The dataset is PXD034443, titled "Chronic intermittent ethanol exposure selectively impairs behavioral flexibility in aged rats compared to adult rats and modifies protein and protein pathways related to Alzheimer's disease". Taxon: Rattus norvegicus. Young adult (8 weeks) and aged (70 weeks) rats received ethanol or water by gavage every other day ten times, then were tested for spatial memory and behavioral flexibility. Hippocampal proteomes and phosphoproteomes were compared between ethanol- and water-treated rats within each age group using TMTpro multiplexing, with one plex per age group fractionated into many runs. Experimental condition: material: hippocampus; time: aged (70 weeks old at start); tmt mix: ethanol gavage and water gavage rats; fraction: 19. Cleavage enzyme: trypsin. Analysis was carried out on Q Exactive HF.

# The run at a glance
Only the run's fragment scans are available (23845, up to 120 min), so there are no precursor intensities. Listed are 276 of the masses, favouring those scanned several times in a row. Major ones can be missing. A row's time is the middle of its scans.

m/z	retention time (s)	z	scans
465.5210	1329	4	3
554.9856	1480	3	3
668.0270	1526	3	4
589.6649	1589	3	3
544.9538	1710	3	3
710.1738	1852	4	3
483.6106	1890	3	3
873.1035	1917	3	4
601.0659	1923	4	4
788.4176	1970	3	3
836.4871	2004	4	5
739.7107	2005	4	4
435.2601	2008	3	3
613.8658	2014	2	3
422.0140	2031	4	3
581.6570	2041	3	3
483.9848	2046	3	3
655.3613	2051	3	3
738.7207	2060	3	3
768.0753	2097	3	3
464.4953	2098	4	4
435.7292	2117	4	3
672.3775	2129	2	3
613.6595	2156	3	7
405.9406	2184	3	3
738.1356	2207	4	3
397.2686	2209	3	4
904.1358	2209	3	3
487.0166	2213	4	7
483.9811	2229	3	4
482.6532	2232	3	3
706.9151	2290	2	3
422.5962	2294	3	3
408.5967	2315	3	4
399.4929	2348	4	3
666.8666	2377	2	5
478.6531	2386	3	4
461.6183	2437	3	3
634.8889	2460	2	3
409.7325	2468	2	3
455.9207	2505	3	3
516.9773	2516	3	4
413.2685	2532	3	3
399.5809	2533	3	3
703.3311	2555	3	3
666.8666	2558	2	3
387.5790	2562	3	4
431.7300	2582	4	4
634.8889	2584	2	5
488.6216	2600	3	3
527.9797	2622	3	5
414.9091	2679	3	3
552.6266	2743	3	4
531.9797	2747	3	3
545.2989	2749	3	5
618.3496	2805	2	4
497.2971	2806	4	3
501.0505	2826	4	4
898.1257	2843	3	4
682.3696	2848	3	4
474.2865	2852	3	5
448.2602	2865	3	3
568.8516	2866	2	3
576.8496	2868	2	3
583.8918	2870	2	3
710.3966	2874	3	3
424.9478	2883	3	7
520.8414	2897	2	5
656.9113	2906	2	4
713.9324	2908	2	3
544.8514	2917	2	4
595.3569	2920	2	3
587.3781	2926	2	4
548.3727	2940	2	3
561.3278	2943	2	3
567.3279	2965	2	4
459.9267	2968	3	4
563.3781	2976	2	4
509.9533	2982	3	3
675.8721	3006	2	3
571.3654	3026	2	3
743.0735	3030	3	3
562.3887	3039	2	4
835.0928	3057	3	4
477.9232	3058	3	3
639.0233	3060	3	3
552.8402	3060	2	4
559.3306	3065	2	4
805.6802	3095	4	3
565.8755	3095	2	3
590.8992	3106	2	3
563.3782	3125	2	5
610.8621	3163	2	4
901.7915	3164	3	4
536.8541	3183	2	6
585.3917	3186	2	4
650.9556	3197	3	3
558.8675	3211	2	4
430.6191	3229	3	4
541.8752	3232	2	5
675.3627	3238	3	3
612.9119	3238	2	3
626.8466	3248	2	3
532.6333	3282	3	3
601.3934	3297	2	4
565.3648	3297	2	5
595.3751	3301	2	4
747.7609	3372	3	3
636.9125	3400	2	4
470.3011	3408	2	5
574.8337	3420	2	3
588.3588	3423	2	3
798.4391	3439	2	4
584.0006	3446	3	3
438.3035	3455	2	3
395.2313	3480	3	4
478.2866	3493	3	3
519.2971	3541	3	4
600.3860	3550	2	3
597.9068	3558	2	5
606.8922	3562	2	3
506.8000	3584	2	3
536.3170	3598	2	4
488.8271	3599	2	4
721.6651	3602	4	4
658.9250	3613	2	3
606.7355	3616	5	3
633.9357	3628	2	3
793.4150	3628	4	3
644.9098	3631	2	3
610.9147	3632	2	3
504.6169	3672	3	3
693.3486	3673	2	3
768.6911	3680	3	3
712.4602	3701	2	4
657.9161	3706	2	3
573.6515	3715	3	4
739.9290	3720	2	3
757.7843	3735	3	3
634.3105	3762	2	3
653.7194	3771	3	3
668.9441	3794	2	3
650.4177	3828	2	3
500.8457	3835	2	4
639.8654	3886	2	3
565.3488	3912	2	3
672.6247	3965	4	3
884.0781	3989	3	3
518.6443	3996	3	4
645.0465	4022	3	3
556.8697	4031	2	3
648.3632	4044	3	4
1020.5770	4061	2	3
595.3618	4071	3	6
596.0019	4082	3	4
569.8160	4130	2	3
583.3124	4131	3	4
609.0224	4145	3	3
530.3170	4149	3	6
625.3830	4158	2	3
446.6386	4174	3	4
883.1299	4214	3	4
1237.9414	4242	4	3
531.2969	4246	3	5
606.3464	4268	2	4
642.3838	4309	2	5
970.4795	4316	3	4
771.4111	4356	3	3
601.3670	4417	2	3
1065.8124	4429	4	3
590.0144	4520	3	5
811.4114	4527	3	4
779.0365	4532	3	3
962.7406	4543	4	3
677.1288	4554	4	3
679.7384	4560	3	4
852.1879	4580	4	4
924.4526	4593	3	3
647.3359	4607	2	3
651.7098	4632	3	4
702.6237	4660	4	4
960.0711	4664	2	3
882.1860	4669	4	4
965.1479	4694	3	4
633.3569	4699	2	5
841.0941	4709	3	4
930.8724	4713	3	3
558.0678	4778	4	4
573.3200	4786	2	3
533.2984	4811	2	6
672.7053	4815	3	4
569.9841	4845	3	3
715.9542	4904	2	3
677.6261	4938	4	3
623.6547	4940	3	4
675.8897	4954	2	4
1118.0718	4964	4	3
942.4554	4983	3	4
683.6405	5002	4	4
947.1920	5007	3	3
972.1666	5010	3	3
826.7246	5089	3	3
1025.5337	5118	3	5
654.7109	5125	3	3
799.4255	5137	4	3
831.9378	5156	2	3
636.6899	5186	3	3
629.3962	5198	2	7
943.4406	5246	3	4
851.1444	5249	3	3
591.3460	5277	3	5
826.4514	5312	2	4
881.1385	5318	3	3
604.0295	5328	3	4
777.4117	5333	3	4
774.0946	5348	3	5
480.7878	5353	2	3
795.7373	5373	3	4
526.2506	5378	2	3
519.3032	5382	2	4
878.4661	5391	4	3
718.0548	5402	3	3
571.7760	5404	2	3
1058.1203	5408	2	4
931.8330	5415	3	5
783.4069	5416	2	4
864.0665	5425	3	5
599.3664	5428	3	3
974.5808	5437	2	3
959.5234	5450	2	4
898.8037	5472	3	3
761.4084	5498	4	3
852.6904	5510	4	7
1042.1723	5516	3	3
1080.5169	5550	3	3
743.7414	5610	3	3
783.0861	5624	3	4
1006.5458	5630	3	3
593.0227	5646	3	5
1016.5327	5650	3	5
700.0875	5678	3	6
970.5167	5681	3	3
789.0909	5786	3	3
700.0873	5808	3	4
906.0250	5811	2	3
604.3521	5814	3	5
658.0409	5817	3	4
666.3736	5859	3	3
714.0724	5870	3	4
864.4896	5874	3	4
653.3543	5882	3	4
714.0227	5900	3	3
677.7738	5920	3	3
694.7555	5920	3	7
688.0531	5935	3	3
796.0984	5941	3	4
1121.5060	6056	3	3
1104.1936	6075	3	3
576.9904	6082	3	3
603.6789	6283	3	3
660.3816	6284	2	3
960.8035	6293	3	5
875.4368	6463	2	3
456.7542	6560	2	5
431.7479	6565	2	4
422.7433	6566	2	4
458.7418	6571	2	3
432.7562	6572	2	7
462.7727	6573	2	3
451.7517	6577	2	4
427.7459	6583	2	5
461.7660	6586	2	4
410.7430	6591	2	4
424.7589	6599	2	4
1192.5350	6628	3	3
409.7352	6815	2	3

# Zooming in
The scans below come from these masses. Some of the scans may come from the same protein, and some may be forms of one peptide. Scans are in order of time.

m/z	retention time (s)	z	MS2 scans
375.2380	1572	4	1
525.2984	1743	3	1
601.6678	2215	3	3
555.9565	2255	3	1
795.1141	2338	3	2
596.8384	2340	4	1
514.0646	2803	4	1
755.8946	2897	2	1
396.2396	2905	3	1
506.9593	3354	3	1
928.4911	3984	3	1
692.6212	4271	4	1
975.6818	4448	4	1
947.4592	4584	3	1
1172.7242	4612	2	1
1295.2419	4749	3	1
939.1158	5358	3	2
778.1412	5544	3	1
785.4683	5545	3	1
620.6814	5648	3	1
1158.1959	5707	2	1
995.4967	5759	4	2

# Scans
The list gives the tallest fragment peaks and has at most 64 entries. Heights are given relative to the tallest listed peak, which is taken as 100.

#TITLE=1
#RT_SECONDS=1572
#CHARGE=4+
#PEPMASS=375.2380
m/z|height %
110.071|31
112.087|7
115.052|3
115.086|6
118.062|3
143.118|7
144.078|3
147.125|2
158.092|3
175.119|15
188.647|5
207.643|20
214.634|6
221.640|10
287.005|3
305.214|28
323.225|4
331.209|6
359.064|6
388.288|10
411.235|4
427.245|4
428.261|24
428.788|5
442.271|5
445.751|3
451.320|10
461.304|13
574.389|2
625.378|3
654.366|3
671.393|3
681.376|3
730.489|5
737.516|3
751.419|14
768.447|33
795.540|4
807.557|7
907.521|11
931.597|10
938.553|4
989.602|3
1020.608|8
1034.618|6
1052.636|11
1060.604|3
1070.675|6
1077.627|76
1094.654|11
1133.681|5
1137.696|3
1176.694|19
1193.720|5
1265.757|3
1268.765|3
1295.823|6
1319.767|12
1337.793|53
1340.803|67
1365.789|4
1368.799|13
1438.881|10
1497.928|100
Assignment: [TMTpro]-VGLRPSRPGVR - 99%
Protein: D-aspartate oxidase (Ddo, D3ZDM7)
Fragment matches: 112.087 (R-NH3 immonium), 158.092 (y1-NH3), 175.119 (y1), 214.634 (y4²⁺), 305.214 (whole tag), 331.209 (y3), 411.235 (y4-NH3), 428.261 (y4), 461.304 (b2), 574.389 (b3), 654.366 (y6-NH3), 671.393 (y6), 730.489 (b4), 751.419 (y7-NH3), 768.447 (y7), 907.521 (y8-NH3), 1020.608 (y9-NH3), 1070.675 (b7), 1077.627 (y10-NH3), 1094.654 (y10), 1497.928 (p)

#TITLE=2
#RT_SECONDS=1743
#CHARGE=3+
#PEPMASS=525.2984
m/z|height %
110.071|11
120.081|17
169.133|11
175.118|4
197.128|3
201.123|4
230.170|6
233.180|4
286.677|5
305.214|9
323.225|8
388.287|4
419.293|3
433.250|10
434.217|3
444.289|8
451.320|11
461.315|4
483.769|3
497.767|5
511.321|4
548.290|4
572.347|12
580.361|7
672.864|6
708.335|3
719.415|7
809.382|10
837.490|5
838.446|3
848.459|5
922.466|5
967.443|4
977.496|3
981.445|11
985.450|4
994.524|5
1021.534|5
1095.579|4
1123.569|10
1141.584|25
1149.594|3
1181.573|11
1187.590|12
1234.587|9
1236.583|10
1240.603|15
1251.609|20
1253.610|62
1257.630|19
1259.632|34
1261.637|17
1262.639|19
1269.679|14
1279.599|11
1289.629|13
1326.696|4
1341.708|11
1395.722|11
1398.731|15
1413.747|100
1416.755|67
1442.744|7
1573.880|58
Assignment: [TMTpro]-RQFEEEK[TMTpro] - 90%
Protein: Septin-7 (Septin7, Q9WVC0)
Fragment matches: 120.081 (F immonium), 286.677 (b2-NH3²⁺), 305.214 (whole tag), 433.250 (b4²⁺), 451.320 (y1), 461.315 (b1), 497.767 (b5²⁺), 548.290 (y6-H2O²⁺), 572.347 (b2-NH3), 580.361 (y2), 719.415 (b3-NH3), 838.446 (y4), 848.459 (b4-NH3), 977.496 (b5-NH3), 994.524 (b5), 1095.579 (a6), 1123.569 (b6), 1573.880 (p)

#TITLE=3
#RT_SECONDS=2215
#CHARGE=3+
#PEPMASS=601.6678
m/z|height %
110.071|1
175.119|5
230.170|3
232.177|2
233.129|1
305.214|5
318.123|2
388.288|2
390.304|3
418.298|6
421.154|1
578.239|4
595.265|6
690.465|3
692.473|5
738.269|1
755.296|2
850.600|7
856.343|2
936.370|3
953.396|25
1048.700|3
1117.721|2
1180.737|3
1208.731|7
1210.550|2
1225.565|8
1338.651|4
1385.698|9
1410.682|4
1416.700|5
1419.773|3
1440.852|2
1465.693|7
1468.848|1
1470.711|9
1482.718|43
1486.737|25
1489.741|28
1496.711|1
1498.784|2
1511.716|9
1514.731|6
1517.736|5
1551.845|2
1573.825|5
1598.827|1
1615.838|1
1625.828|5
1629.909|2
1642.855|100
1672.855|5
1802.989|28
Assignment: [TMTpro]-IK[TMTpro]PTC[Carbamidomethyl]PYC[Carbamidomethyl]R - 99%
Protein: Glutaredoxin-1 (Glrx, Q9ESH6)
Fragment matches: 175.119 (y1), 305.214 (whole tag), 318.123 (y2-NH3), 390.304 (a1), 418.298 (b1), 421.154 (C[Carbamidomethyl]PY internal), 578.239 (y4-NH3), 595.265 (y4), 738.269 (y5-NH3), 755.296 (y5), 850.600 (b2), 856.343 (y6), 936.370 (y7-NH3), 953.396 (y7), 1048.700 (b4), 1180.737 (a5), 1208.731 (b5), 1385.698 (y8), 1440.852 (a7), 1468.848 (b7), 1802.989 (p)

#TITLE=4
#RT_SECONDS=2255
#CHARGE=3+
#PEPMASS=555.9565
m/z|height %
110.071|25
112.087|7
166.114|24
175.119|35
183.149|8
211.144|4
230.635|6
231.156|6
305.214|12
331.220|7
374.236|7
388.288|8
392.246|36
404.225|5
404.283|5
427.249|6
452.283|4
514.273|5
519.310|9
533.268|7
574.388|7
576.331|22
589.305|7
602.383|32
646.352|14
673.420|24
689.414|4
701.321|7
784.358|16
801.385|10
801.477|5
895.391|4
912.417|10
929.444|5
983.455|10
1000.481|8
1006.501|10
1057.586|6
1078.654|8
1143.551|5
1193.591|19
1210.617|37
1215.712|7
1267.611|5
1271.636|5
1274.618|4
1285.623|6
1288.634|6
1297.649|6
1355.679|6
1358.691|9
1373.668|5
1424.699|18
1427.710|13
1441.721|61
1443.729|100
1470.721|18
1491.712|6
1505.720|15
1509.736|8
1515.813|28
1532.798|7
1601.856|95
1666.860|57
Assignment: [TMTpro]-SPLAQM[Oxidation]EEERR - 99%
Protein: Septin-7 (Septin7, Q9WVC0)
Fragment matches: 112.087 (R-NH3 immonium), 166.114 (y2²⁺), 175.119 (y1), 230.635 (y3²⁺), 305.214 (whole tag), 331.220 (y2), 392.246 (b1), 574.388 (a3), 589.305 (y4), 602.383 (b3), 673.420 (b4), 701.321 (y5-NH3), 801.385 (y6-CH4SO), 801.477 (b5), 929.444 (y7-CH4SO), 1000.481 (y8-CH4SO), 1210.617 (y10-CH4SO), 1271.636 (b9-CH4SO), 1274.618 (y10)

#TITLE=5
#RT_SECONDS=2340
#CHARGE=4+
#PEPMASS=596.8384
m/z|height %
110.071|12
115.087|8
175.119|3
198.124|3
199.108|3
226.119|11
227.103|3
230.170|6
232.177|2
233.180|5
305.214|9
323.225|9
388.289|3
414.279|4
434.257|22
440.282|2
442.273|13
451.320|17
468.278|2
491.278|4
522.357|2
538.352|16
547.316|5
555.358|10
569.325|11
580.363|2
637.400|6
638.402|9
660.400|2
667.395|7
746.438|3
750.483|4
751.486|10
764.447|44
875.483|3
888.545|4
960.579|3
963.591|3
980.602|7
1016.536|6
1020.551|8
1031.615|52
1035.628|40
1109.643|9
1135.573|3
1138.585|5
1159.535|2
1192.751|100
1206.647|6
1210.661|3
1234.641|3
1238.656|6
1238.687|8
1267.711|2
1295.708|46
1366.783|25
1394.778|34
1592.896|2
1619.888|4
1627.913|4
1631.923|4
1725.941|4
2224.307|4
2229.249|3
Assignment: [TMTpro]-ADGK[TMTpro]EEGVPQPESK[TMTpro] picked at isotope +1 - 99%
Protein: AT-rich interaction domain 1B (Arid1b, A0ABK0M6J6)
Fragment matches: 305.214 (whole tag), 451.320 (y1), 491.278 (b2), 538.352 (y2), 667.395 (y3), 746.438 (y4-H2O), 764.447 (y4), 875.483 (y5-NH3), 980.602 (b4), 1109.643 (b5), 1238.687 (b6), 1267.711 (a7), 1295.708 (b7), 1366.783 (a8), 1394.778 (b8), 1619.888 (b10)

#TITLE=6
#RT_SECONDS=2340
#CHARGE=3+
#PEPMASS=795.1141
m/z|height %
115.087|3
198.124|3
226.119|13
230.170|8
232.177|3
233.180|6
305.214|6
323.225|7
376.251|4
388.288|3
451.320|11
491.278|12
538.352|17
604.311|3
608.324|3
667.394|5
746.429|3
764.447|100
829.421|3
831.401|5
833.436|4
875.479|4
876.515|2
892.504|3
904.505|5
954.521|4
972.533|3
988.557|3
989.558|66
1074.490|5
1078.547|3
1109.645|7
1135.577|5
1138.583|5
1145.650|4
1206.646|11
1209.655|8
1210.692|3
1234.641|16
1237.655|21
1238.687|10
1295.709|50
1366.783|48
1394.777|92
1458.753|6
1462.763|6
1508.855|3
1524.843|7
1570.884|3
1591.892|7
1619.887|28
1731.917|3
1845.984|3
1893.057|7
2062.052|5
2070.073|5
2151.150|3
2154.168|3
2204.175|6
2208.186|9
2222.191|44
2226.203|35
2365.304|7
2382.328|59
Assignment: [TMTpro]-ADGK[TMTpro]EEGVPQPESK[TMTpro] - 99%
Protein: AT-rich interaction domain 1B (Arid1b, A0ABK0M6J6)
Fragment matches: 198.124 (PQ-CO internal), 226.119 (PQ internal), 305.214 (whole tag), 376.251 (b1), 451.320 (y1), 491.278 (b2), 538.352 (y2), 667.394 (y3), 764.447 (y4), 875.479 (y5-NH3), 892.504 (y5), 972.533 (y6-NH3), 989.558 (y6), 1109.645 (b5), 1145.650 (y8), 1210.692 (a6), 1238.687 (b6), 1295.709 (b7), 1366.783 (a8), 1394.777 (b8), 1591.892 (a10), 1619.887 (b10), 1845.984 (b12), 1893.057 (y12)

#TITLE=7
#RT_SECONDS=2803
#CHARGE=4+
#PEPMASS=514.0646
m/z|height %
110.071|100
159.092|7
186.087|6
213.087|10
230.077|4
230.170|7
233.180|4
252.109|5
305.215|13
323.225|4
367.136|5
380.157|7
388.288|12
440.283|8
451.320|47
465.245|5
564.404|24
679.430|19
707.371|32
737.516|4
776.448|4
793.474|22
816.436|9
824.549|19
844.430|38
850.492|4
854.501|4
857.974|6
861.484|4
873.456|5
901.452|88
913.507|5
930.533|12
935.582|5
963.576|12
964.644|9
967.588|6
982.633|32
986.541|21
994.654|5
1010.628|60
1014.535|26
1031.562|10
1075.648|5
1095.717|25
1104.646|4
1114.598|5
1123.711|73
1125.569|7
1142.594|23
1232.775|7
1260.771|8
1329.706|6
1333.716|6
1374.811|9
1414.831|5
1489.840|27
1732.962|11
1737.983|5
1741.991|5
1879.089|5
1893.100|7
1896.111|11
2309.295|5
Assignment: [TMTpro]-K[TMTpro]SWLHNDLK[TMTpro] - 99%
Protein: NADH-ubiquinone oxidoreductase 75 kDa subunit, mitochondrial (Ndufs1, Q66HF1)
Fragment matches: 110.071 (H immonium), 159.092 (W immonium), 230.077 (ND internal), 252.109 (HN internal), 305.215 (whole tag), 367.136 (HND internal), 451.320 (y1), 564.404 (y2), 679.430 (y3), 737.516 (b1), 776.448 (y4-NH3), 793.474 (y4), 824.549 (b2), 913.507 (y5-NH3), 930.533 (y5), 982.633 (a3), 1010.628 (b3), 1095.717 (a4), 1123.711 (b4), 1232.775 (a5), 1260.771 (b5), 1374.811 (b6), 1489.840 (b7)

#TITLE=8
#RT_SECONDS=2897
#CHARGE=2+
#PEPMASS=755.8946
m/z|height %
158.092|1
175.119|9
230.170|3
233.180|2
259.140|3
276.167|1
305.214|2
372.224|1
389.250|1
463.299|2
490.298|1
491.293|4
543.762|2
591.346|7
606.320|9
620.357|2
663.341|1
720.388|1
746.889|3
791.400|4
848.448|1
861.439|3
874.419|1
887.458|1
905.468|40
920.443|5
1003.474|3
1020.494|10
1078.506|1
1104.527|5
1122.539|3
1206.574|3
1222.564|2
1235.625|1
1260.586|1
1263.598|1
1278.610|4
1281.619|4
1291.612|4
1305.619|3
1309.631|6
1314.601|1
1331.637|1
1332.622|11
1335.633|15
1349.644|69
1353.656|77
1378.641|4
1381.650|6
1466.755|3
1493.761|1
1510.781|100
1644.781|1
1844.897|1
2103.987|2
Assignment: [TMTpro]-WDGQETTLTR - 99%
Protein: Fatty acid-binding protein, heart (Fabp3, P07483)
Fragment matches: 158.092 (y1-NH3), 175.119 (y1), 259.140 (y2-NH3), 276.167 (y2), 305.214 (whole tag), 372.224 (y3-NH3), 389.250 (y3), 463.299 (a1), 490.298 (y4), 491.293 (b1), 591.346 (y5), 606.320 (b2), 663.341 (b3), 720.388 (y6), 746.889 (p-H2O²⁺), 791.400 (b4), 848.448 (y7), 887.458 (y8-H2O), 905.468 (y8), 920.443 (b5), 1003.474 (b6-H2O), 1020.494 (y9), 1104.527 (b7-H2O), 1122.539 (b7), 1235.625 (b8), 1510.781 (p)

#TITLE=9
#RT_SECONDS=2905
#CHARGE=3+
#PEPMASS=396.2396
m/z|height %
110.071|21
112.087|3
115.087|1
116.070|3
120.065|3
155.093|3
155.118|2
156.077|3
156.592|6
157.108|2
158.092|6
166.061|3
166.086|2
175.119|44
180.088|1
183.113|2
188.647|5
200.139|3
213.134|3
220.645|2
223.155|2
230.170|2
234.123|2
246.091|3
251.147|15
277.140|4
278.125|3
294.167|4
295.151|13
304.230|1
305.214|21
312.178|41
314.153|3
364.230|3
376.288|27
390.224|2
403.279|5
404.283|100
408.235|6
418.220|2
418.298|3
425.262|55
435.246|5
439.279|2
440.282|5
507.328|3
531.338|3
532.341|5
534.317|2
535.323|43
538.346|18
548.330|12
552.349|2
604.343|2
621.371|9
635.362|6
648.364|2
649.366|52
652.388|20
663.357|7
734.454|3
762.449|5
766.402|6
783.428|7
Assignment: [TMTpro]-VMNILHR - 99%
Protein: NADH-ubiquinone oxidoreductase 75 kDa subunit, mitochondrial (Ndufs1, Q66HF1)
Fragment matches: 110.071 (H immonium), 112.087 (R-NH3 immonium), 156.592 (y2²⁺), 157.108 (y1-H2O), 158.092 (y1-NH3), 175.119 (y1), 213.134 (y3²⁺), 246.091 (MN internal), 294.167 (y2-H2O), 295.151 (y2-NH3), 305.214 (whole tag), 312.178 (y2), 376.288 (a1), 404.283 (b1), 408.235 (y3-NH3), 425.262 (y3), 507.328 (a2), 535.323 (b2), 538.346 (y4), 621.371 (a3), 635.362 (y5-NH3), 649.366 (b3), 652.388 (y5), 734.454 (a4), 762.449 (b4), 766.402 (y6-NH3), 783.428 (y6)

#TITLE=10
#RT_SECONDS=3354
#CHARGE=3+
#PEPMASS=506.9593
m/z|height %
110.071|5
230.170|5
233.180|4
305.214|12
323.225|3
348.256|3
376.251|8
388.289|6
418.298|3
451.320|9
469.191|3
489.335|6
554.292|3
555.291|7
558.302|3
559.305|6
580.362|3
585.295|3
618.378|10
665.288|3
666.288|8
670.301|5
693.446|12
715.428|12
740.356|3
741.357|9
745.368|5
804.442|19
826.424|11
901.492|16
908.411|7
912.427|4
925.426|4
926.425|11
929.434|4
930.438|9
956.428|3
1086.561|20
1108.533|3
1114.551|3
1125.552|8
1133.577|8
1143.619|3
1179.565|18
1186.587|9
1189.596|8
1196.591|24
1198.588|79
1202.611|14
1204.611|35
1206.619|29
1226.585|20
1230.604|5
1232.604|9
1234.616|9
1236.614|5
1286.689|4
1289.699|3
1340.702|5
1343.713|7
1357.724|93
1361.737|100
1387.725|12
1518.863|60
Assignment: [TMTpro]-AIEADIEK[TMTpro] with a sodium ion in place of a proton (+21.982 Da) (unlocalised) - 40%
Protein: 5'-nucleotidase domain containing 3 (Nt5dc3, D3ZAI6), if the peptide is right
Fragment matches: 305.214 (whole tag), 348.256 (a1), 376.251 (b1), 451.320 (y1), 489.335 (b2), 580.362 (y2), 618.378 (b3), 693.446 (y3), 826.424 (b5), 901.492 (y5), 1143.619 (y7), 1518.863 (p)

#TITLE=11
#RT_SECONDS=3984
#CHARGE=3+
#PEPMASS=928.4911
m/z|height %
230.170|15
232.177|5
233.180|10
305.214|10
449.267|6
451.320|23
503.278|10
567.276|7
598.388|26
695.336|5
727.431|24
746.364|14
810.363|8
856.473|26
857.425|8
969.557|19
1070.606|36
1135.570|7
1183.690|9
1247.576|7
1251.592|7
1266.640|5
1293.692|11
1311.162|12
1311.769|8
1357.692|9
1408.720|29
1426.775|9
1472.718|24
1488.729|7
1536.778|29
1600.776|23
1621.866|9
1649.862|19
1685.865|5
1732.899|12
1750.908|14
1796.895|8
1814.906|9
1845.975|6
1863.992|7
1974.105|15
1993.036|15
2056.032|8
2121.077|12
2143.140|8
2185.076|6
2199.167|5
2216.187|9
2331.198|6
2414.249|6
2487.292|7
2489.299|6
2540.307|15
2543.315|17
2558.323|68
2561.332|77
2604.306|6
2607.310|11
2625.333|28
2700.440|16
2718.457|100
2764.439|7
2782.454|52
Assignment: [TMTpro]-M[Oxidation]DQDK[TMTpro]DDQITLEEFK[TMTpro] - 99%
Protein: Hippocalcin-like protein 4 (Hpcal4, P35332)
Fragment matches: 305.214 (whole tag), 451.320 (y1), 503.278 (b2-CH4SO), 567.276 (b2), 598.388 (y2), 695.336 (b3), 727.431 (y3), 746.364 (b4-CH4SO), 810.363 (b4), 856.473 (y4), 969.557 (y5), 1070.606 (y6), 1183.690 (y7), 1293.692 (b6-CH4SO), 1357.692 (b6), 1408.720 (b7-CH4SO), 1426.775 (y9), 1472.718 (b7), 1536.778 (b8-CH4SO), 1600.776 (b8), 1649.862 (b9-CH4SO), 1750.908 (b10-CH4SO), 1796.895 (b10-H2O), 1814.906 (b10), 1863.992 (b11-CH4SO), 1974.105 (y11), 1993.036 (b12-CH4SO), 2199.167 (y13-H2O)

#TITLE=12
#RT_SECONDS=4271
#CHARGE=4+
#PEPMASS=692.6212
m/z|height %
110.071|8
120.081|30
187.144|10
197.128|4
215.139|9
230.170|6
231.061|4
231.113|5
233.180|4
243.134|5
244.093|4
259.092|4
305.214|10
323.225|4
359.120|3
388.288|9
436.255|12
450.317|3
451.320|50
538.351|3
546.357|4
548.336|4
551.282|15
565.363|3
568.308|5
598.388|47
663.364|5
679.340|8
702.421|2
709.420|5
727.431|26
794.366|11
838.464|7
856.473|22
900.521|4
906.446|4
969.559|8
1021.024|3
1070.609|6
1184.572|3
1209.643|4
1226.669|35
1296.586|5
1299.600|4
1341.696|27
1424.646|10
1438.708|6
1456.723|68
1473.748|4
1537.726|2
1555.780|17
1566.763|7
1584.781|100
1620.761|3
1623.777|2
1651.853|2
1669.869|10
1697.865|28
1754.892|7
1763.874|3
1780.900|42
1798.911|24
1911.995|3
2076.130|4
Compared with scan 11, this peptide measures about 16.00 Da lighter. Shared peaks include that scan's y1, y2, y3, y4, y5 and y6. Shifted by that mass: that scan's b2 to 551.282, b3 to 679.340, b4 to 794.366, b6 to 1341.696, b7 to 1456.723.
Assignment: [TMTpro]-MDQDK[TMTpro]DDQITLEEFK[TMTpro] - 99%
Protein: Hippocalcin-like protein 4 (Hpcal4, P35332)
Fragment matches: 120.081 (F immonium), 187.144 (IT-CO internal), 197.128 (IT-H2O internal), 215.139 (IT internal), 231.061 (DD internal), 243.134 (LE internal), 244.093 (DQ internal), 259.092 (EE internal), 305.214 (whole tag), 359.120 (DQD internal), 436.255 (b1), 451.320 (y1), 548.336 (DK[TMTpro] internal), 551.282 (b2), 598.388 (y2), 663.364 (DK[TMTpro]D internal), 679.340 (b3), 709.420 (y3-H2O), 727.431 (y3), 794.366 (b4), 838.464 (y4-H2O), 856.473 (y4), 969.559 (y5), 1021.024 (b12²⁺), 1070.609 (y6), 1209.643 (b5-NH3), 1226.669 (b5), 1341.696 (b6), 1438.708 (b7-H2O), 1456.723 (b7), 1566.763 (b8-H2O), 1584.781 (b8), 1669.869 (a9), 1697.865 (b9), 1780.900 (b10-H2O), 1798.911 (b10), 1911.995 (b11)

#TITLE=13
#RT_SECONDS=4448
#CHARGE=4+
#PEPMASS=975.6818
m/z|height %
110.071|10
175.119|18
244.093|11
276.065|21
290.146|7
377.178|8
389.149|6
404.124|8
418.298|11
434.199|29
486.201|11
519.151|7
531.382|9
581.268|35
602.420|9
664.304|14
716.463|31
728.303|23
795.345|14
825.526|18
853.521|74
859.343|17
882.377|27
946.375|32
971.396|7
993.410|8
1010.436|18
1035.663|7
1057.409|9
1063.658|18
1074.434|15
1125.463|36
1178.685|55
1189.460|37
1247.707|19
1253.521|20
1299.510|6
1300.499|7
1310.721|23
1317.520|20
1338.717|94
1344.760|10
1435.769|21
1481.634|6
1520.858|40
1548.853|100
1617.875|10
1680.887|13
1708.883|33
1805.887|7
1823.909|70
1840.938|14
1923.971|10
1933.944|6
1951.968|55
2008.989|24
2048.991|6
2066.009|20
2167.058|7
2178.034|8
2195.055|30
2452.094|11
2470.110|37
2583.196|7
Assignment: [TMTpro]-LLANHPLDC[Carbamidomethyl]PIC[Carbamidomethyl]DQGGEC[Carbamidomethyl]DLQDQSMM[Oxidation]FGSDR - 95%
Protein: NADH-ubiquinone oxidoreductase 75 kDa subunit, mitochondrial (Ndufs1, Q66HF1)
Fragment matches: 110.071 (H immonium), 175.119 (y1), 244.093 (DQ internal), 276.065 (DC[Carbamidomethyl] internal), 290.146 (y2), 377.178 (y3), 389.149 (LDC[Carbamidomethyl] internal), 404.124 (C[Carbamidomethyl]DQ internal), 418.298 (b1), 434.199 (y4), 486.201 (PLDC[Carbamidomethyl] internal), 531.382 (b2), 581.268 (y5), 602.420 (b3), 664.304 (y6-CH4SO), 716.463 (b4), 728.303 (y6), 795.345 (y7-CH4SO), 825.526 (a5), 853.521 (b5), 859.343 (y7), 882.377 (y8-CH4SO), 946.375 (y8), 1010.436 (y9-CH4SO), 1035.663 (a7), 1057.409 (y9-NH3), 1063.658 (b7), 1074.434 (y9), 1125.463 (y10-CH4SO), 1178.685 (b8), 1189.460 (y10), 1253.521 (y11-CH4SO), 1299.510 (y11-H2O), 1300.499 (y11-NH3), 1310.721 (a9), 1317.520 (y11), 1338.717 (b9), 1435.769 (b10), 1481.634 (y13-CH4SO), 1520.858 (a11), 1548.853 (b11), 1680.887 (a12), 1708.883 (b12), 1805.887 (b13-H2O), 1823.909 (b13), 1923.971 (a14), 1933.944 (b14-H2O), 1951.968 (b14), 2008.989 (b15), 2048.991 (b16-NH3), 2066.009 (b16), 2167.058 (a17), 2178.034 (b17-NH3), 2195.055 (b17), 2452.094 (b19-H2O), 2470.110 (b19), 2583.196 (b20)

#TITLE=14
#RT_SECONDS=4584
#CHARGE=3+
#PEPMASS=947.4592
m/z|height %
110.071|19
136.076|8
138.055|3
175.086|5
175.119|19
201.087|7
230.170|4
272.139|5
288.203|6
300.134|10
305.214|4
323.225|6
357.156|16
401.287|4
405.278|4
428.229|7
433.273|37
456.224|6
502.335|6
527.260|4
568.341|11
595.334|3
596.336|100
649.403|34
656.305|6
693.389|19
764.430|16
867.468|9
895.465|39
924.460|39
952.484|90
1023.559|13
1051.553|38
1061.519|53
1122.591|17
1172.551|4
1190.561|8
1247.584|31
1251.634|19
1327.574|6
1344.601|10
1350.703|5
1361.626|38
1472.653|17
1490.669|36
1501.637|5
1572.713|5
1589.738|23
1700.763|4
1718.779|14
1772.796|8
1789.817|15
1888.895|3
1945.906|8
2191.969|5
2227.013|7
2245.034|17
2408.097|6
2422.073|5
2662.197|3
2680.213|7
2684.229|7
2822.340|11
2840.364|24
Assignment: [TMTpro]-QYPW[Oxidation]GVAEVENGEHC[Carbamidomethyl]DFTILR - 90%
Protein: Septin-7 (Septin7, Q9WVC0)
Fragment matches: 110.071 (H immonium), 136.076 (Y immonium), 175.119 (y1), 201.087 (AE internal), 272.139 (PW[Oxidation]-CO internal), 288.203 (y2), 300.134 (PW[Oxidation] internal), 305.214 (whole tag), 357.156 (PW[Oxidation]G internal), 401.287 (y3), 405.278 (a1), 433.273 (b1), 456.224 (PW[Oxidation]GV internal), 502.335 (y4), 527.260 (PW[Oxidation]GVA internal), 568.341 (a2), 596.336 (b2), 649.403 (y5), 656.305 (PW[Oxidation]GVAE internal), 693.389 (b3), 764.430 (y6), 867.468 (a4), 895.465 (b4), 924.460 (y7), 952.484 (b5), 1023.559 (a6), 1051.553 (b6), 1061.519 (y8), 1122.591 (b7), 1172.551 (y9-H2O), 1190.561 (y9), 1247.584 (y10), 1251.634 (b8), 1344.601 (y11-NH3), 1350.703 (b9), 1361.626 (y11), 1472.653 (y12-H2O), 1490.669 (y12), 1572.713 (y13-NH3), 1589.738 (y13), 1700.763 (y14-H2O), 1718.779 (y14), 1772.796 (y15-NH3), 1789.817 (y15), 1888.895 (y16), 1945.906 (y17), 2191.969 (b16), 2227.013 (y19-H2O), 2245.034 (y19), 2408.097 (y20), 2422.073 (b18-H2O), 2840.364 (p)

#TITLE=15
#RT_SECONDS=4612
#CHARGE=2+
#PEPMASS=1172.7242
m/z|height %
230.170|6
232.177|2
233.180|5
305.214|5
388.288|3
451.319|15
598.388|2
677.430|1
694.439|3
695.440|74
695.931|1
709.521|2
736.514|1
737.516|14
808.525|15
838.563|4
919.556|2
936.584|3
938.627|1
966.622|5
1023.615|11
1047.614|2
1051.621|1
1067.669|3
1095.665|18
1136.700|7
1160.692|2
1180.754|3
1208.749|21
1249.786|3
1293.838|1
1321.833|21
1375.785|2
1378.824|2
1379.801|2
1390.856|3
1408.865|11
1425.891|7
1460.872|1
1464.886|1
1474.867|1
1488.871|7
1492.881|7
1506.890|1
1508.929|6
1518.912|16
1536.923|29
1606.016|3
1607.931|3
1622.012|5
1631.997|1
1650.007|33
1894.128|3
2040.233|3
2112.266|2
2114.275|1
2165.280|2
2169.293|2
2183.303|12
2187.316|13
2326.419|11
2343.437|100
Assignment: [TMTpro]-K[TMTpro]TQEILSQLPFK[TMTpro] - 99%
Protein: Glutaredoxin-1 (Glrx, Q9ESH6)
Fragment matches: 305.214 (whole tag), 451.319 (y1), 598.388 (y2), 677.430 (y3-H2O), 695.440 (y3), 695.931 (b7-H2O²⁺), 709.521 (a1), 737.516 (b1), 808.525 (y4), 838.563 (b2), 919.556 (y5-NH3), 936.584 (y5), 938.627 (a3), 966.622 (b3), 1023.615 (y6), 1067.669 (a4), 1095.665 (b4), 1136.700 (y7), 1180.754 (a5), 1208.749 (b5), 1249.786 (y8), 1293.838 (a6), 1321.833 (b6), 1378.824 (y9), 1390.856 (b7-H2O), 1408.865 (b7), 1488.871 (y10-H2O), 1506.890 (y10), 1508.929 (a8), 1518.912 (b8-H2O), 1536.923 (b8), 1607.931 (y11), 1622.012 (a9), 1631.997 (b9-H2O), 1650.007 (b9), 1894.128 (b11)

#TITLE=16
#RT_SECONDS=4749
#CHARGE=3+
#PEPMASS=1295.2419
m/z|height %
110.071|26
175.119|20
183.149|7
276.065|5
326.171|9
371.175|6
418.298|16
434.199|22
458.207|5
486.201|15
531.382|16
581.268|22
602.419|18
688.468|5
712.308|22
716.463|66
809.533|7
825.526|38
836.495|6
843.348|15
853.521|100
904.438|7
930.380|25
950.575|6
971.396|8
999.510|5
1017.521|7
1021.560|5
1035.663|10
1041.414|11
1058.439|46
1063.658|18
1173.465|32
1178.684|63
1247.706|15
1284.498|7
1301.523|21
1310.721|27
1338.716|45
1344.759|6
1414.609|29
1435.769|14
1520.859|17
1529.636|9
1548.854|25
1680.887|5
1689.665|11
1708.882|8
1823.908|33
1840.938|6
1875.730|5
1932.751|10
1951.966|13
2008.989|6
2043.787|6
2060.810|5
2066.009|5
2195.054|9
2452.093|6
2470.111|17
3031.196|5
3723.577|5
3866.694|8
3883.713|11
Against scan 13, this peptide measures about 15.99 Da lighter. The peaks in common include scan 13's b14, b15, b16, b17, b19, y1, y4 and y5. Shifted by that mass: that scan's y6 to 712.308, y7 to 843.348, y8 to 930.380, y9 to 1058.439, y10 to 1173.465.
Assignment: [TMTpro]-LLANHPLDC[Carbamidomethyl]PIC[Carbamidomethyl]DQGGEC[Carbamidomethyl]DLQDQSMMFGSDR - 99%
Protein: NADH-ubiquinone oxidoreductase 75 kDa subunit, mitochondrial (Ndufs1, Q66HF1)
Fragment matches: 110.071 (H immonium), 175.119 (y1), 276.065 (DC[Carbamidomethyl] internal), 326.171 (PLD internal), 371.175 (C[Carbamidomethyl]PI internal), 418.298 (b1), 434.199 (y4), 486.201 (PLDC[Carbamidomethyl] internal), 531.382 (b2), 581.268 (y5), 602.419 (b3), 688.468 (a4), 712.308 (y6), 716.463 (b4), 825.526 (a5), 836.495 (b5-NH3), 843.348 (y7), 853.521 (b5), 930.380 (y8), 950.575 (b6), 1035.663 (a7), 1041.414 (y9-NH3), 1058.439 (y9), 1063.658 (b7), 1173.465 (y10), 1178.684 (b8), 1284.498 (y11-NH3), 1301.523 (y11), 1310.721 (a9), 1338.716 (b9), 1414.609 (y12), 1435.769 (b10), 1520.859 (a11), 1529.636 (y13), 1548.854 (b11), 1680.887 (a12), 1689.665 (y14), 1708.882 (b12), 1823.908 (b13), 1875.730 (y16), 1932.751 (y17), 1951.966 (b14), 2008.989 (b15), 2043.787 (y18-NH3), 2060.810 (y18), 2066.009 (b16), 2195.054 (b17), 2452.093 (b19-H2O), 2470.111 (b19), 3031.196 (y26), 3883.713 (p)

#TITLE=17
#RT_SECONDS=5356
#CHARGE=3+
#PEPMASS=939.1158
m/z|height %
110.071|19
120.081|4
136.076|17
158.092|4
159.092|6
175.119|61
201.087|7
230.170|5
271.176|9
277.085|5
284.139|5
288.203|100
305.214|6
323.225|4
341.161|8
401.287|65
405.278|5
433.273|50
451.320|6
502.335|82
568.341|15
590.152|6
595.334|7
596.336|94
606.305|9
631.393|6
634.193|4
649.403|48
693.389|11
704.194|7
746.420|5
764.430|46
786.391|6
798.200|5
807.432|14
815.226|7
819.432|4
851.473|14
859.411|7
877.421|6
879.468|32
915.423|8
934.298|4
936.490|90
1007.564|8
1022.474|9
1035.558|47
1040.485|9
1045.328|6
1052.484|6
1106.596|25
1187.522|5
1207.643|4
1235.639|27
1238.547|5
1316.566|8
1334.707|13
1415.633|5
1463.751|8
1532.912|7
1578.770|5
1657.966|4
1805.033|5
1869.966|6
Against scan 14, the neutral mass is about 25.03 Da lighter. The peaks in common include scan 14's b2, b3, y1, y2, y3, y4, y5 and y6.
Assignment: [TMTpro]-QYPWGVAEVENGEHC[Trioxidation]DFTILR - 90%
Protein: Septin-7 (Septin7, Q9WVC0)
Fragment matches: 110.071 (H immonium), 120.081 (F immonium), 136.076 (Y immonium), 158.092 (y1-NH3), 159.092 (W immonium), 175.119 (y1), 201.087 (AE internal), 271.176 (y2-NH3), 284.139 (PW internal), 288.203 (y2), 305.214 (whole tag), 341.161 (PWG internal), 401.287 (y3), 405.278 (a1), 433.273 (b1), 502.335 (y4), 568.341 (a2), 596.336 (b2), 631.393 (y5-H2O), 649.403 (y5), 693.389 (b3), 746.420 (y6-H2O), 764.430 (y6), 851.473 (a4), 879.468 (b4), 915.423 (y7), 936.490 (b5), 1007.564 (a6), 1035.558 (b6), 1052.484 (y8), 1106.596 (b7), 1207.643 (a8), 1235.639 (b8), 1238.547 (y10), 1334.707 (b9), 1463.751 (b10)

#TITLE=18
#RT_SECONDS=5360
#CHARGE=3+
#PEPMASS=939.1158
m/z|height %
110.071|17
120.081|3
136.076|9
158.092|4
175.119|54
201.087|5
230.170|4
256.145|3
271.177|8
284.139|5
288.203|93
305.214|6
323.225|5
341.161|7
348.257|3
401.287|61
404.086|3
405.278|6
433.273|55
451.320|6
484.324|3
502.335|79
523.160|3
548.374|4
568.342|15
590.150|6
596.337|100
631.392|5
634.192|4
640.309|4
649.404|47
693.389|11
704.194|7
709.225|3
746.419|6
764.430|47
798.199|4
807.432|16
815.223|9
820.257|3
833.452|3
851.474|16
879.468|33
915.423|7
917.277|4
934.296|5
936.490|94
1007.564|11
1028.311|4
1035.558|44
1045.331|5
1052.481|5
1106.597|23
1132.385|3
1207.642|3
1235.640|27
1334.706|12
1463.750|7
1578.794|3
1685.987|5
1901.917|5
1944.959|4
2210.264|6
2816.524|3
Same precursor as scan 17 and at about the same time. The peaks in common include scan 17's y1, y2, y3, y4, y5, y6, y7 and y8.
Assignment: [TMTpro]-QYPWGVAEVENGEHC[Trioxidation]DFTILR - 90%
Protein: Septin-7 (Septin7, Q9WVC0)
Fragment matches: 110.071 (H immonium), 120.081 (F immonium), 136.076 (Y immonium), 158.092 (y1-NH3), 175.119 (y1), 201.087 (AE internal), 256.145 (PW-CO internal), 271.177 (y2-NH3), 284.139 (PW internal), 288.203 (y2), 305.214 (whole tag), 341.161 (PWG internal), 401.287 (y3), 404.086 (HC[Trioxidation]D internal), 405.278 (a1), 433.273 (b1), 484.324 (y4-H2O), 502.335 (y4), 568.342 (a2), 596.337 (b2), 631.392 (y5-H2O), 640.309 (PWGVAE internal), 649.404 (y5), 693.389 (b3), 746.419 (y6-H2O), 764.430 (y6), 851.474 (a4), 879.468 (b4), 915.423 (y7), 936.490 (b5), 1007.564 (a6), 1035.558 (b6), 1052.481 (y8), 1106.597 (b7), 1207.642 (a8), 1235.640 (b8), 1334.706 (b9), 1463.750 (b10)

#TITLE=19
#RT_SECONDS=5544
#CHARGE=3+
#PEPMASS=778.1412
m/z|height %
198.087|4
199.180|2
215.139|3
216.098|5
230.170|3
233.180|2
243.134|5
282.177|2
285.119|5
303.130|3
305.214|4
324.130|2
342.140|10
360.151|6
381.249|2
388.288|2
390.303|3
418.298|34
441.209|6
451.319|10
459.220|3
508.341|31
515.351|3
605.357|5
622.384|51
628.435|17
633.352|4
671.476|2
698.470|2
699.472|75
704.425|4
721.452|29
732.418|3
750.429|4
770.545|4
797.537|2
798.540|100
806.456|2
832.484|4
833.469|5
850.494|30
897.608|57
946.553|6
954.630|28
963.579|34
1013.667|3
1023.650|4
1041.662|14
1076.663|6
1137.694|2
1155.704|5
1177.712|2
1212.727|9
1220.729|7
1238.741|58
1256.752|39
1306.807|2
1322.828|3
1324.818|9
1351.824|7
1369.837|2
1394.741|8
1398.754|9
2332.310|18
Assignment: [TMTpro]-LPLAVVGSNTIIEVNGK[TMTpro] - 99%
Protein: Septin-7 (Septin7, Q9WVC0)
Fragment matches: 198.087 (NT-H2O internal), 215.139 (TI internal), 216.098 (NT internal), 243.134 (IE internal), 285.119 (SNT-H2O internal), 303.130 (SNT internal), 305.214 (whole tag), 360.151 (GSNT internal), 381.249 (PLAV internal), 390.303 (a1), 418.298 (b1), 451.319 (y1), 508.341 (y2), 515.351 (b2), 605.357 (y3-NH3), 622.384 (y3), 628.435 (b3), 671.476 (a4), 699.472 (b4), 704.425 (y4-NH3), 721.452 (y4), 770.545 (a5), 798.540 (b5), 832.484 (y5-H2O), 833.469 (y5-NH3), 850.494 (y5), 897.608 (b6), 946.553 (y6-NH3), 954.630 (b7), 963.579 (y6), 1013.667 (a8), 1023.650 (b8-H2O), 1041.662 (b8), 1076.663 (y7), 1137.694 (b9-H2O), 1155.704 (b9), 1177.712 (y8), 1238.741 (b10-H2O), 1256.752 (b10), 1351.824 (b11-H2O), 1369.837 (b11)

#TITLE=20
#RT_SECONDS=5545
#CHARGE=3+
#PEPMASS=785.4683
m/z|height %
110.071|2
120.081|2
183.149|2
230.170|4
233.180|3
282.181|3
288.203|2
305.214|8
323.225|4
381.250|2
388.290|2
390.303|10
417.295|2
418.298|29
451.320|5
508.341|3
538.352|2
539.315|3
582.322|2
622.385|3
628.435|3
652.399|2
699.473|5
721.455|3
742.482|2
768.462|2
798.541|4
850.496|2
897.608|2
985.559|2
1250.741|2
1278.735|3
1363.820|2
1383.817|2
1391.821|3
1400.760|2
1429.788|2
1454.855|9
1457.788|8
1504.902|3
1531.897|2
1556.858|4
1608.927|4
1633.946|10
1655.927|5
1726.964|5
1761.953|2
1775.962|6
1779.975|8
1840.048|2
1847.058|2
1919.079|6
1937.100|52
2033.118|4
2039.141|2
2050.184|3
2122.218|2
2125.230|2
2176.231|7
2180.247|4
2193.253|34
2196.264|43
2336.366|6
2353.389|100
Assignment: not identified

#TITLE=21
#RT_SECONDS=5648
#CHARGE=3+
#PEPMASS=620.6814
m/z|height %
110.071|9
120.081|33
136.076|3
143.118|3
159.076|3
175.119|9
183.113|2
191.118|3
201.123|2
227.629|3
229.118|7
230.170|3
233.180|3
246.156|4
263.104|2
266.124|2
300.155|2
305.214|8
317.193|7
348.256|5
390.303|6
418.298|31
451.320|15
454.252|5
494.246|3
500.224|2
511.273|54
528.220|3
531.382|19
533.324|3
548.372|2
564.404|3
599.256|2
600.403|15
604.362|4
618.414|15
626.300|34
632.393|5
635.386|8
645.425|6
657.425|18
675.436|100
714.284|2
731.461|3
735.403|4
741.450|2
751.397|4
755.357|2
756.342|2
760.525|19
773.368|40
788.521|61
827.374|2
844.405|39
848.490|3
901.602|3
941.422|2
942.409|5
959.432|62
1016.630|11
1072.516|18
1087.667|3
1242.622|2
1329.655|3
Assignment: [TMTpro]-LLSGLLDAFDGHAAR - 99%
Protein: CDP-diacylglycerol--inositol 3-phosphatidyltransferase (Cdipt, P70500)
Fragment matches: 110.071 (H immonium), 120.081 (F immonium), 175.119 (y1), 183.113 (LS-H2O internal), 201.123 (LS internal), 227.629 (y4²⁺), 229.118 (LD internal), 246.156 (y2), 263.104 (FD internal), 266.124 (GHA internal), 300.155 (LDA internal), 305.214 (whole tag), 317.193 (y3), 390.303 (a1), 418.298 (b1), 454.252 (y4), 494.246 (y5-NH3), 511.273 (y5), 531.382 (b2), 600.403 (b3-H2O), 618.414 (b3), 626.300 (y6), 657.425 (b4-H2O), 675.436 (b4), 755.357 (y7-H2O), 756.342 (y7-NH3), 760.525 (a5), 773.368 (y7), 788.521 (b5), 827.374 (y8-NH3), 844.405 (y8), 901.602 (b6), 941.422 (y9-H2O), 942.409 (y9-NH3), 959.432 (y9), 1016.630 (b7), 1072.516 (y10), 1087.667 (b8), 1242.622 (y12), 1329.655 (y13)

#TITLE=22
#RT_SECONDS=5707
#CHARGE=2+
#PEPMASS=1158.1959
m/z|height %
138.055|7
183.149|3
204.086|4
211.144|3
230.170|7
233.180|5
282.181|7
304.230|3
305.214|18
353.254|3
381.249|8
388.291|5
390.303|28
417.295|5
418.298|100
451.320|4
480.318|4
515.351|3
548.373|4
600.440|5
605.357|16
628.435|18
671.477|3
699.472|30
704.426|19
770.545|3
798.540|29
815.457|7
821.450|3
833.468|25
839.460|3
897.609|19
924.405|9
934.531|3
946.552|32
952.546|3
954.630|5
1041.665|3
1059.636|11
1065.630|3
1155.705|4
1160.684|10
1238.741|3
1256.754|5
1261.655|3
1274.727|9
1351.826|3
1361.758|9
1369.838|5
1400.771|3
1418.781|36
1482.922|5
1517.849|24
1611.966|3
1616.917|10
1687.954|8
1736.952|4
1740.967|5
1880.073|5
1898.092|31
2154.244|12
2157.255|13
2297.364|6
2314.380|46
Relative to scan 19, this peptide measures about 17.02 Da lighter. Shared peaks include scan 19's b5, b6, b7, b8, b9, b10, b11 and y1. Moved by the same mass: scan 19's y3 to 605.357, y4 to 704.426, y5 to 833.468, y6 to 946.552, y7 to 1059.636.
Assignment: [TMTpro]-LPLAVVGSNTIIEVN[Ammonia-loss]GK[TMTpro] - 75%
Protein: Septin-7 (Septin7, Q9WVC0), if the peptide is right
Fragment matches: 183.149 (PL-CO internal), 211.144 (PL internal), 282.181 (PLA internal), 305.214 (whole tag), 381.249 (PLAV internal), 390.303 (a1), 418.298 (b1), 451.320 (y1), 480.318 (PLAVV internal), 515.351 (b2), 600.440 (a3), 605.357 (y3), 628.435 (b3), 671.477 (a4), 699.472 (b4), 704.426 (y4), 770.545 (a5), 798.540 (b5), 815.457 (y5-H2O), 833.468 (y5), 897.609 (b6), 946.552 (y6), 954.630 (b7), 1041.665 (b8), 1059.636 (y7), 1155.705 (b9), 1160.684 (y8), 1238.741 (b10-H2O), 1256.754 (b10), 1274.727 (y9), 1351.826 (b11-H2O), 1361.758 (y10), 1369.838 (b11), 1400.771 (y11-H2O), 1418.781 (y11), 1482.922 (b12), 1517.849 (y12), 1611.966 (b13), 1616.917 (y13), 1687.954 (y14), 1880.073 (y16-H2O), 1898.092 (y16)

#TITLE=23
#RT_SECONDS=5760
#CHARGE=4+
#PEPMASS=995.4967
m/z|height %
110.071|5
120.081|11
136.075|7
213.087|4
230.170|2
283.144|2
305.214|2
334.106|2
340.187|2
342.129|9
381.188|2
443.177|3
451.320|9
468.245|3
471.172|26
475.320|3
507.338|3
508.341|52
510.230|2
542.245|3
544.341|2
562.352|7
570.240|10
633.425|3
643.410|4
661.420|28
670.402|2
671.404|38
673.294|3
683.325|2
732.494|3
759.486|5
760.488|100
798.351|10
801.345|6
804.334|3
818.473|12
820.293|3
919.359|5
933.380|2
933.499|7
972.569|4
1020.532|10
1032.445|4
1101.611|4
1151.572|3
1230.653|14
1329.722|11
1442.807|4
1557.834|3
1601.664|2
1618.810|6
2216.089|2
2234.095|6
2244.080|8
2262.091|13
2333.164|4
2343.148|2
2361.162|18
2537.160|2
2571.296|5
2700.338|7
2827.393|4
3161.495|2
Assignment: [TMTpro]-GLSVVPDEEVIDMYEGSHVPLEQMSDFYGK[TMTpro] - 99%
Protein: 5'-nucleotidase domain containing 3 (Nt5dc3, D3ZAI6)
Fragment matches: 110.071 (H immonium), 120.081 (F immonium), 136.075 (Y immonium), 213.087 (PD internal), 305.214 (whole tag), 334.106 (MSD internal), 340.187 (PLE internal), 342.129 (PDE internal), 381.188 (GSHV internal), 451.320 (y1), 468.245 (PLEQ internal), 471.172 (PDEE internal), 475.320 (b2), 508.341 (y2), 544.341 (b3-H2O), 562.352 (b3), 570.240 (PDEEV internal), 633.425 (a4), 643.410 (b4-H2O), 661.420 (b4), 671.404 (y3), 683.325 (PDEEVI internal), 732.494 (a5), 760.488 (b5), 818.473 (y4), 933.499 (y5), 972.569 (b7), 1020.532 (y6), 1101.611 (b8), 1151.572 (y7), 1230.653 (b9), 1329.722 (b10), 1442.807 (b11), 1557.834 (b12), 1618.810 (y11), 2234.095 (a18), 2244.080 (b18-H2O), 2262.091 (b18), 2333.164 (a19), 2343.148 (b19-H2O), 2361.162 (b19), 2537.160 (y19), 2571.296 (b21), 2700.338 (b22), 3161.495 (b26)

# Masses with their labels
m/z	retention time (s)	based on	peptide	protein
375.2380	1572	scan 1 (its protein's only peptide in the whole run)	[TMTpro]-VGLRPSRPGVR	Ddo (rests on one peptide)
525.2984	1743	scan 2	[TMTpro]-RQFEEEK[TMTpro]	Septin7
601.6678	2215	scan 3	[TMTpro]-IK[TMTpro]PTC[Carbamidomethyl]PYC[Carbamidomethyl]R	Glrx
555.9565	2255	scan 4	[TMTpro]-SPLAQM[Oxidation]EEERR	Septin7
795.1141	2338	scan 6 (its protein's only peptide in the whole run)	[TMTpro]-ADGK[TMTpro]EEGVPQPESK[TMTpro]	Arid1b (rests on one peptide)
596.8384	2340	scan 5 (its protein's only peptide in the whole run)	[TMTpro]-ADGK[TMTpro]EEGVPQPESK[TMTpro] picked at isotope +1	Arid1b (rests on one peptide)
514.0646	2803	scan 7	[TMTpro]-K[TMTpro]SWLHNDLK[TMTpro]	Ndufs1
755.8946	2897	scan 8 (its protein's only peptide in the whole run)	[TMTpro]-WDGQETTLTR	Fabp3 (rests on one peptide)
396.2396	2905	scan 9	[TMTpro]-VMNILHR	Ndufs1
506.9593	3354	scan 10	[TMTpro]-AIEADIEK[TMTpro] + a sodium ion in place of a proton (+21.982 Da) (site open) (only a guess)	Nt5dc3, if the peptide is right
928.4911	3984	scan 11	[TMTpro]-M[Oxidation]DQDK[TMTpro]DDQITLEEFK[TMTpro]	Hpcal4
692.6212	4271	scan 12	[TMTpro]-MDQDK[TMTpro]DDQITLEEFK[TMTpro]	Hpcal4
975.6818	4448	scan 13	[TMTpro]-LLANHPLDC[Carbamidomethyl]PIC[Carbamidomethyl]DQGGEC[Carbamidomethyl]DLQDQSMM[Oxidation]FGSDR	Ndufs1
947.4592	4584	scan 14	[TMTpro]-QYPW[Oxidation]GVAEVENGEHC[Carbamidomethyl]DFTILR	Septin7
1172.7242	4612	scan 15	[TMTpro]-K[TMTpro]TQEILSQLPFK[TMTpro]	Glrx
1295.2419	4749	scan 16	[TMTpro]-LLANHPLDC[Carbamidomethyl]PIC[Carbamidomethyl]DQGGEC[Carbamidomethyl]DLQDQSMMFGSDR	Ndufs1
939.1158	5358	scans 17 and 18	[TMTpro]-QYPWGVAEVENGEHC[Trioxidation]DFTILR	Septin7
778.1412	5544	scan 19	[TMTpro]-LPLAVVGSNTIIEVNGK[TMTpro]	Septin7
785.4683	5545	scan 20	not assigned	-
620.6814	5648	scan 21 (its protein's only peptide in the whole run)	[TMTpro]-LLSGLLDAFDGHAAR	Cdipt (rests on one peptide)
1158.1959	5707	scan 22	[TMTpro]-LPLAVVGSNTIIEVN[Ammonia-loss]GK[TMTpro] (uncertain)	Septin7, if the peptide is right
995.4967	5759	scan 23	[TMTpro]-GLSVVPDEEVIDMYEGSHVPLEQMSDFYGK[TMTpro]	Nt5dc3

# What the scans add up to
- Scans 2, 4, 14, 17, 18 and 19: 4 peptides of Septin-7 (Septin7, Q9WVC0). These scans cover residues 243-259, 265-285, 333-343 and 401-407 of its 436 residues. Scan 22 may belong here too.
- Scans 3 and 15: 2 peptides of Glutaredoxin-1 (Glrx, Q9ESH6). These scans cover residues 19-39 of its 107 residues.
- Scans 7, 9, 13 and 16: 3 peptides of NADH-ubiquinone oxidoreductase 75 kDa subunit, mitochondrial (Ndufs1, Q66HF1). These scans cover residues 120-150, 420-428 and 512-518 of its 727 residues.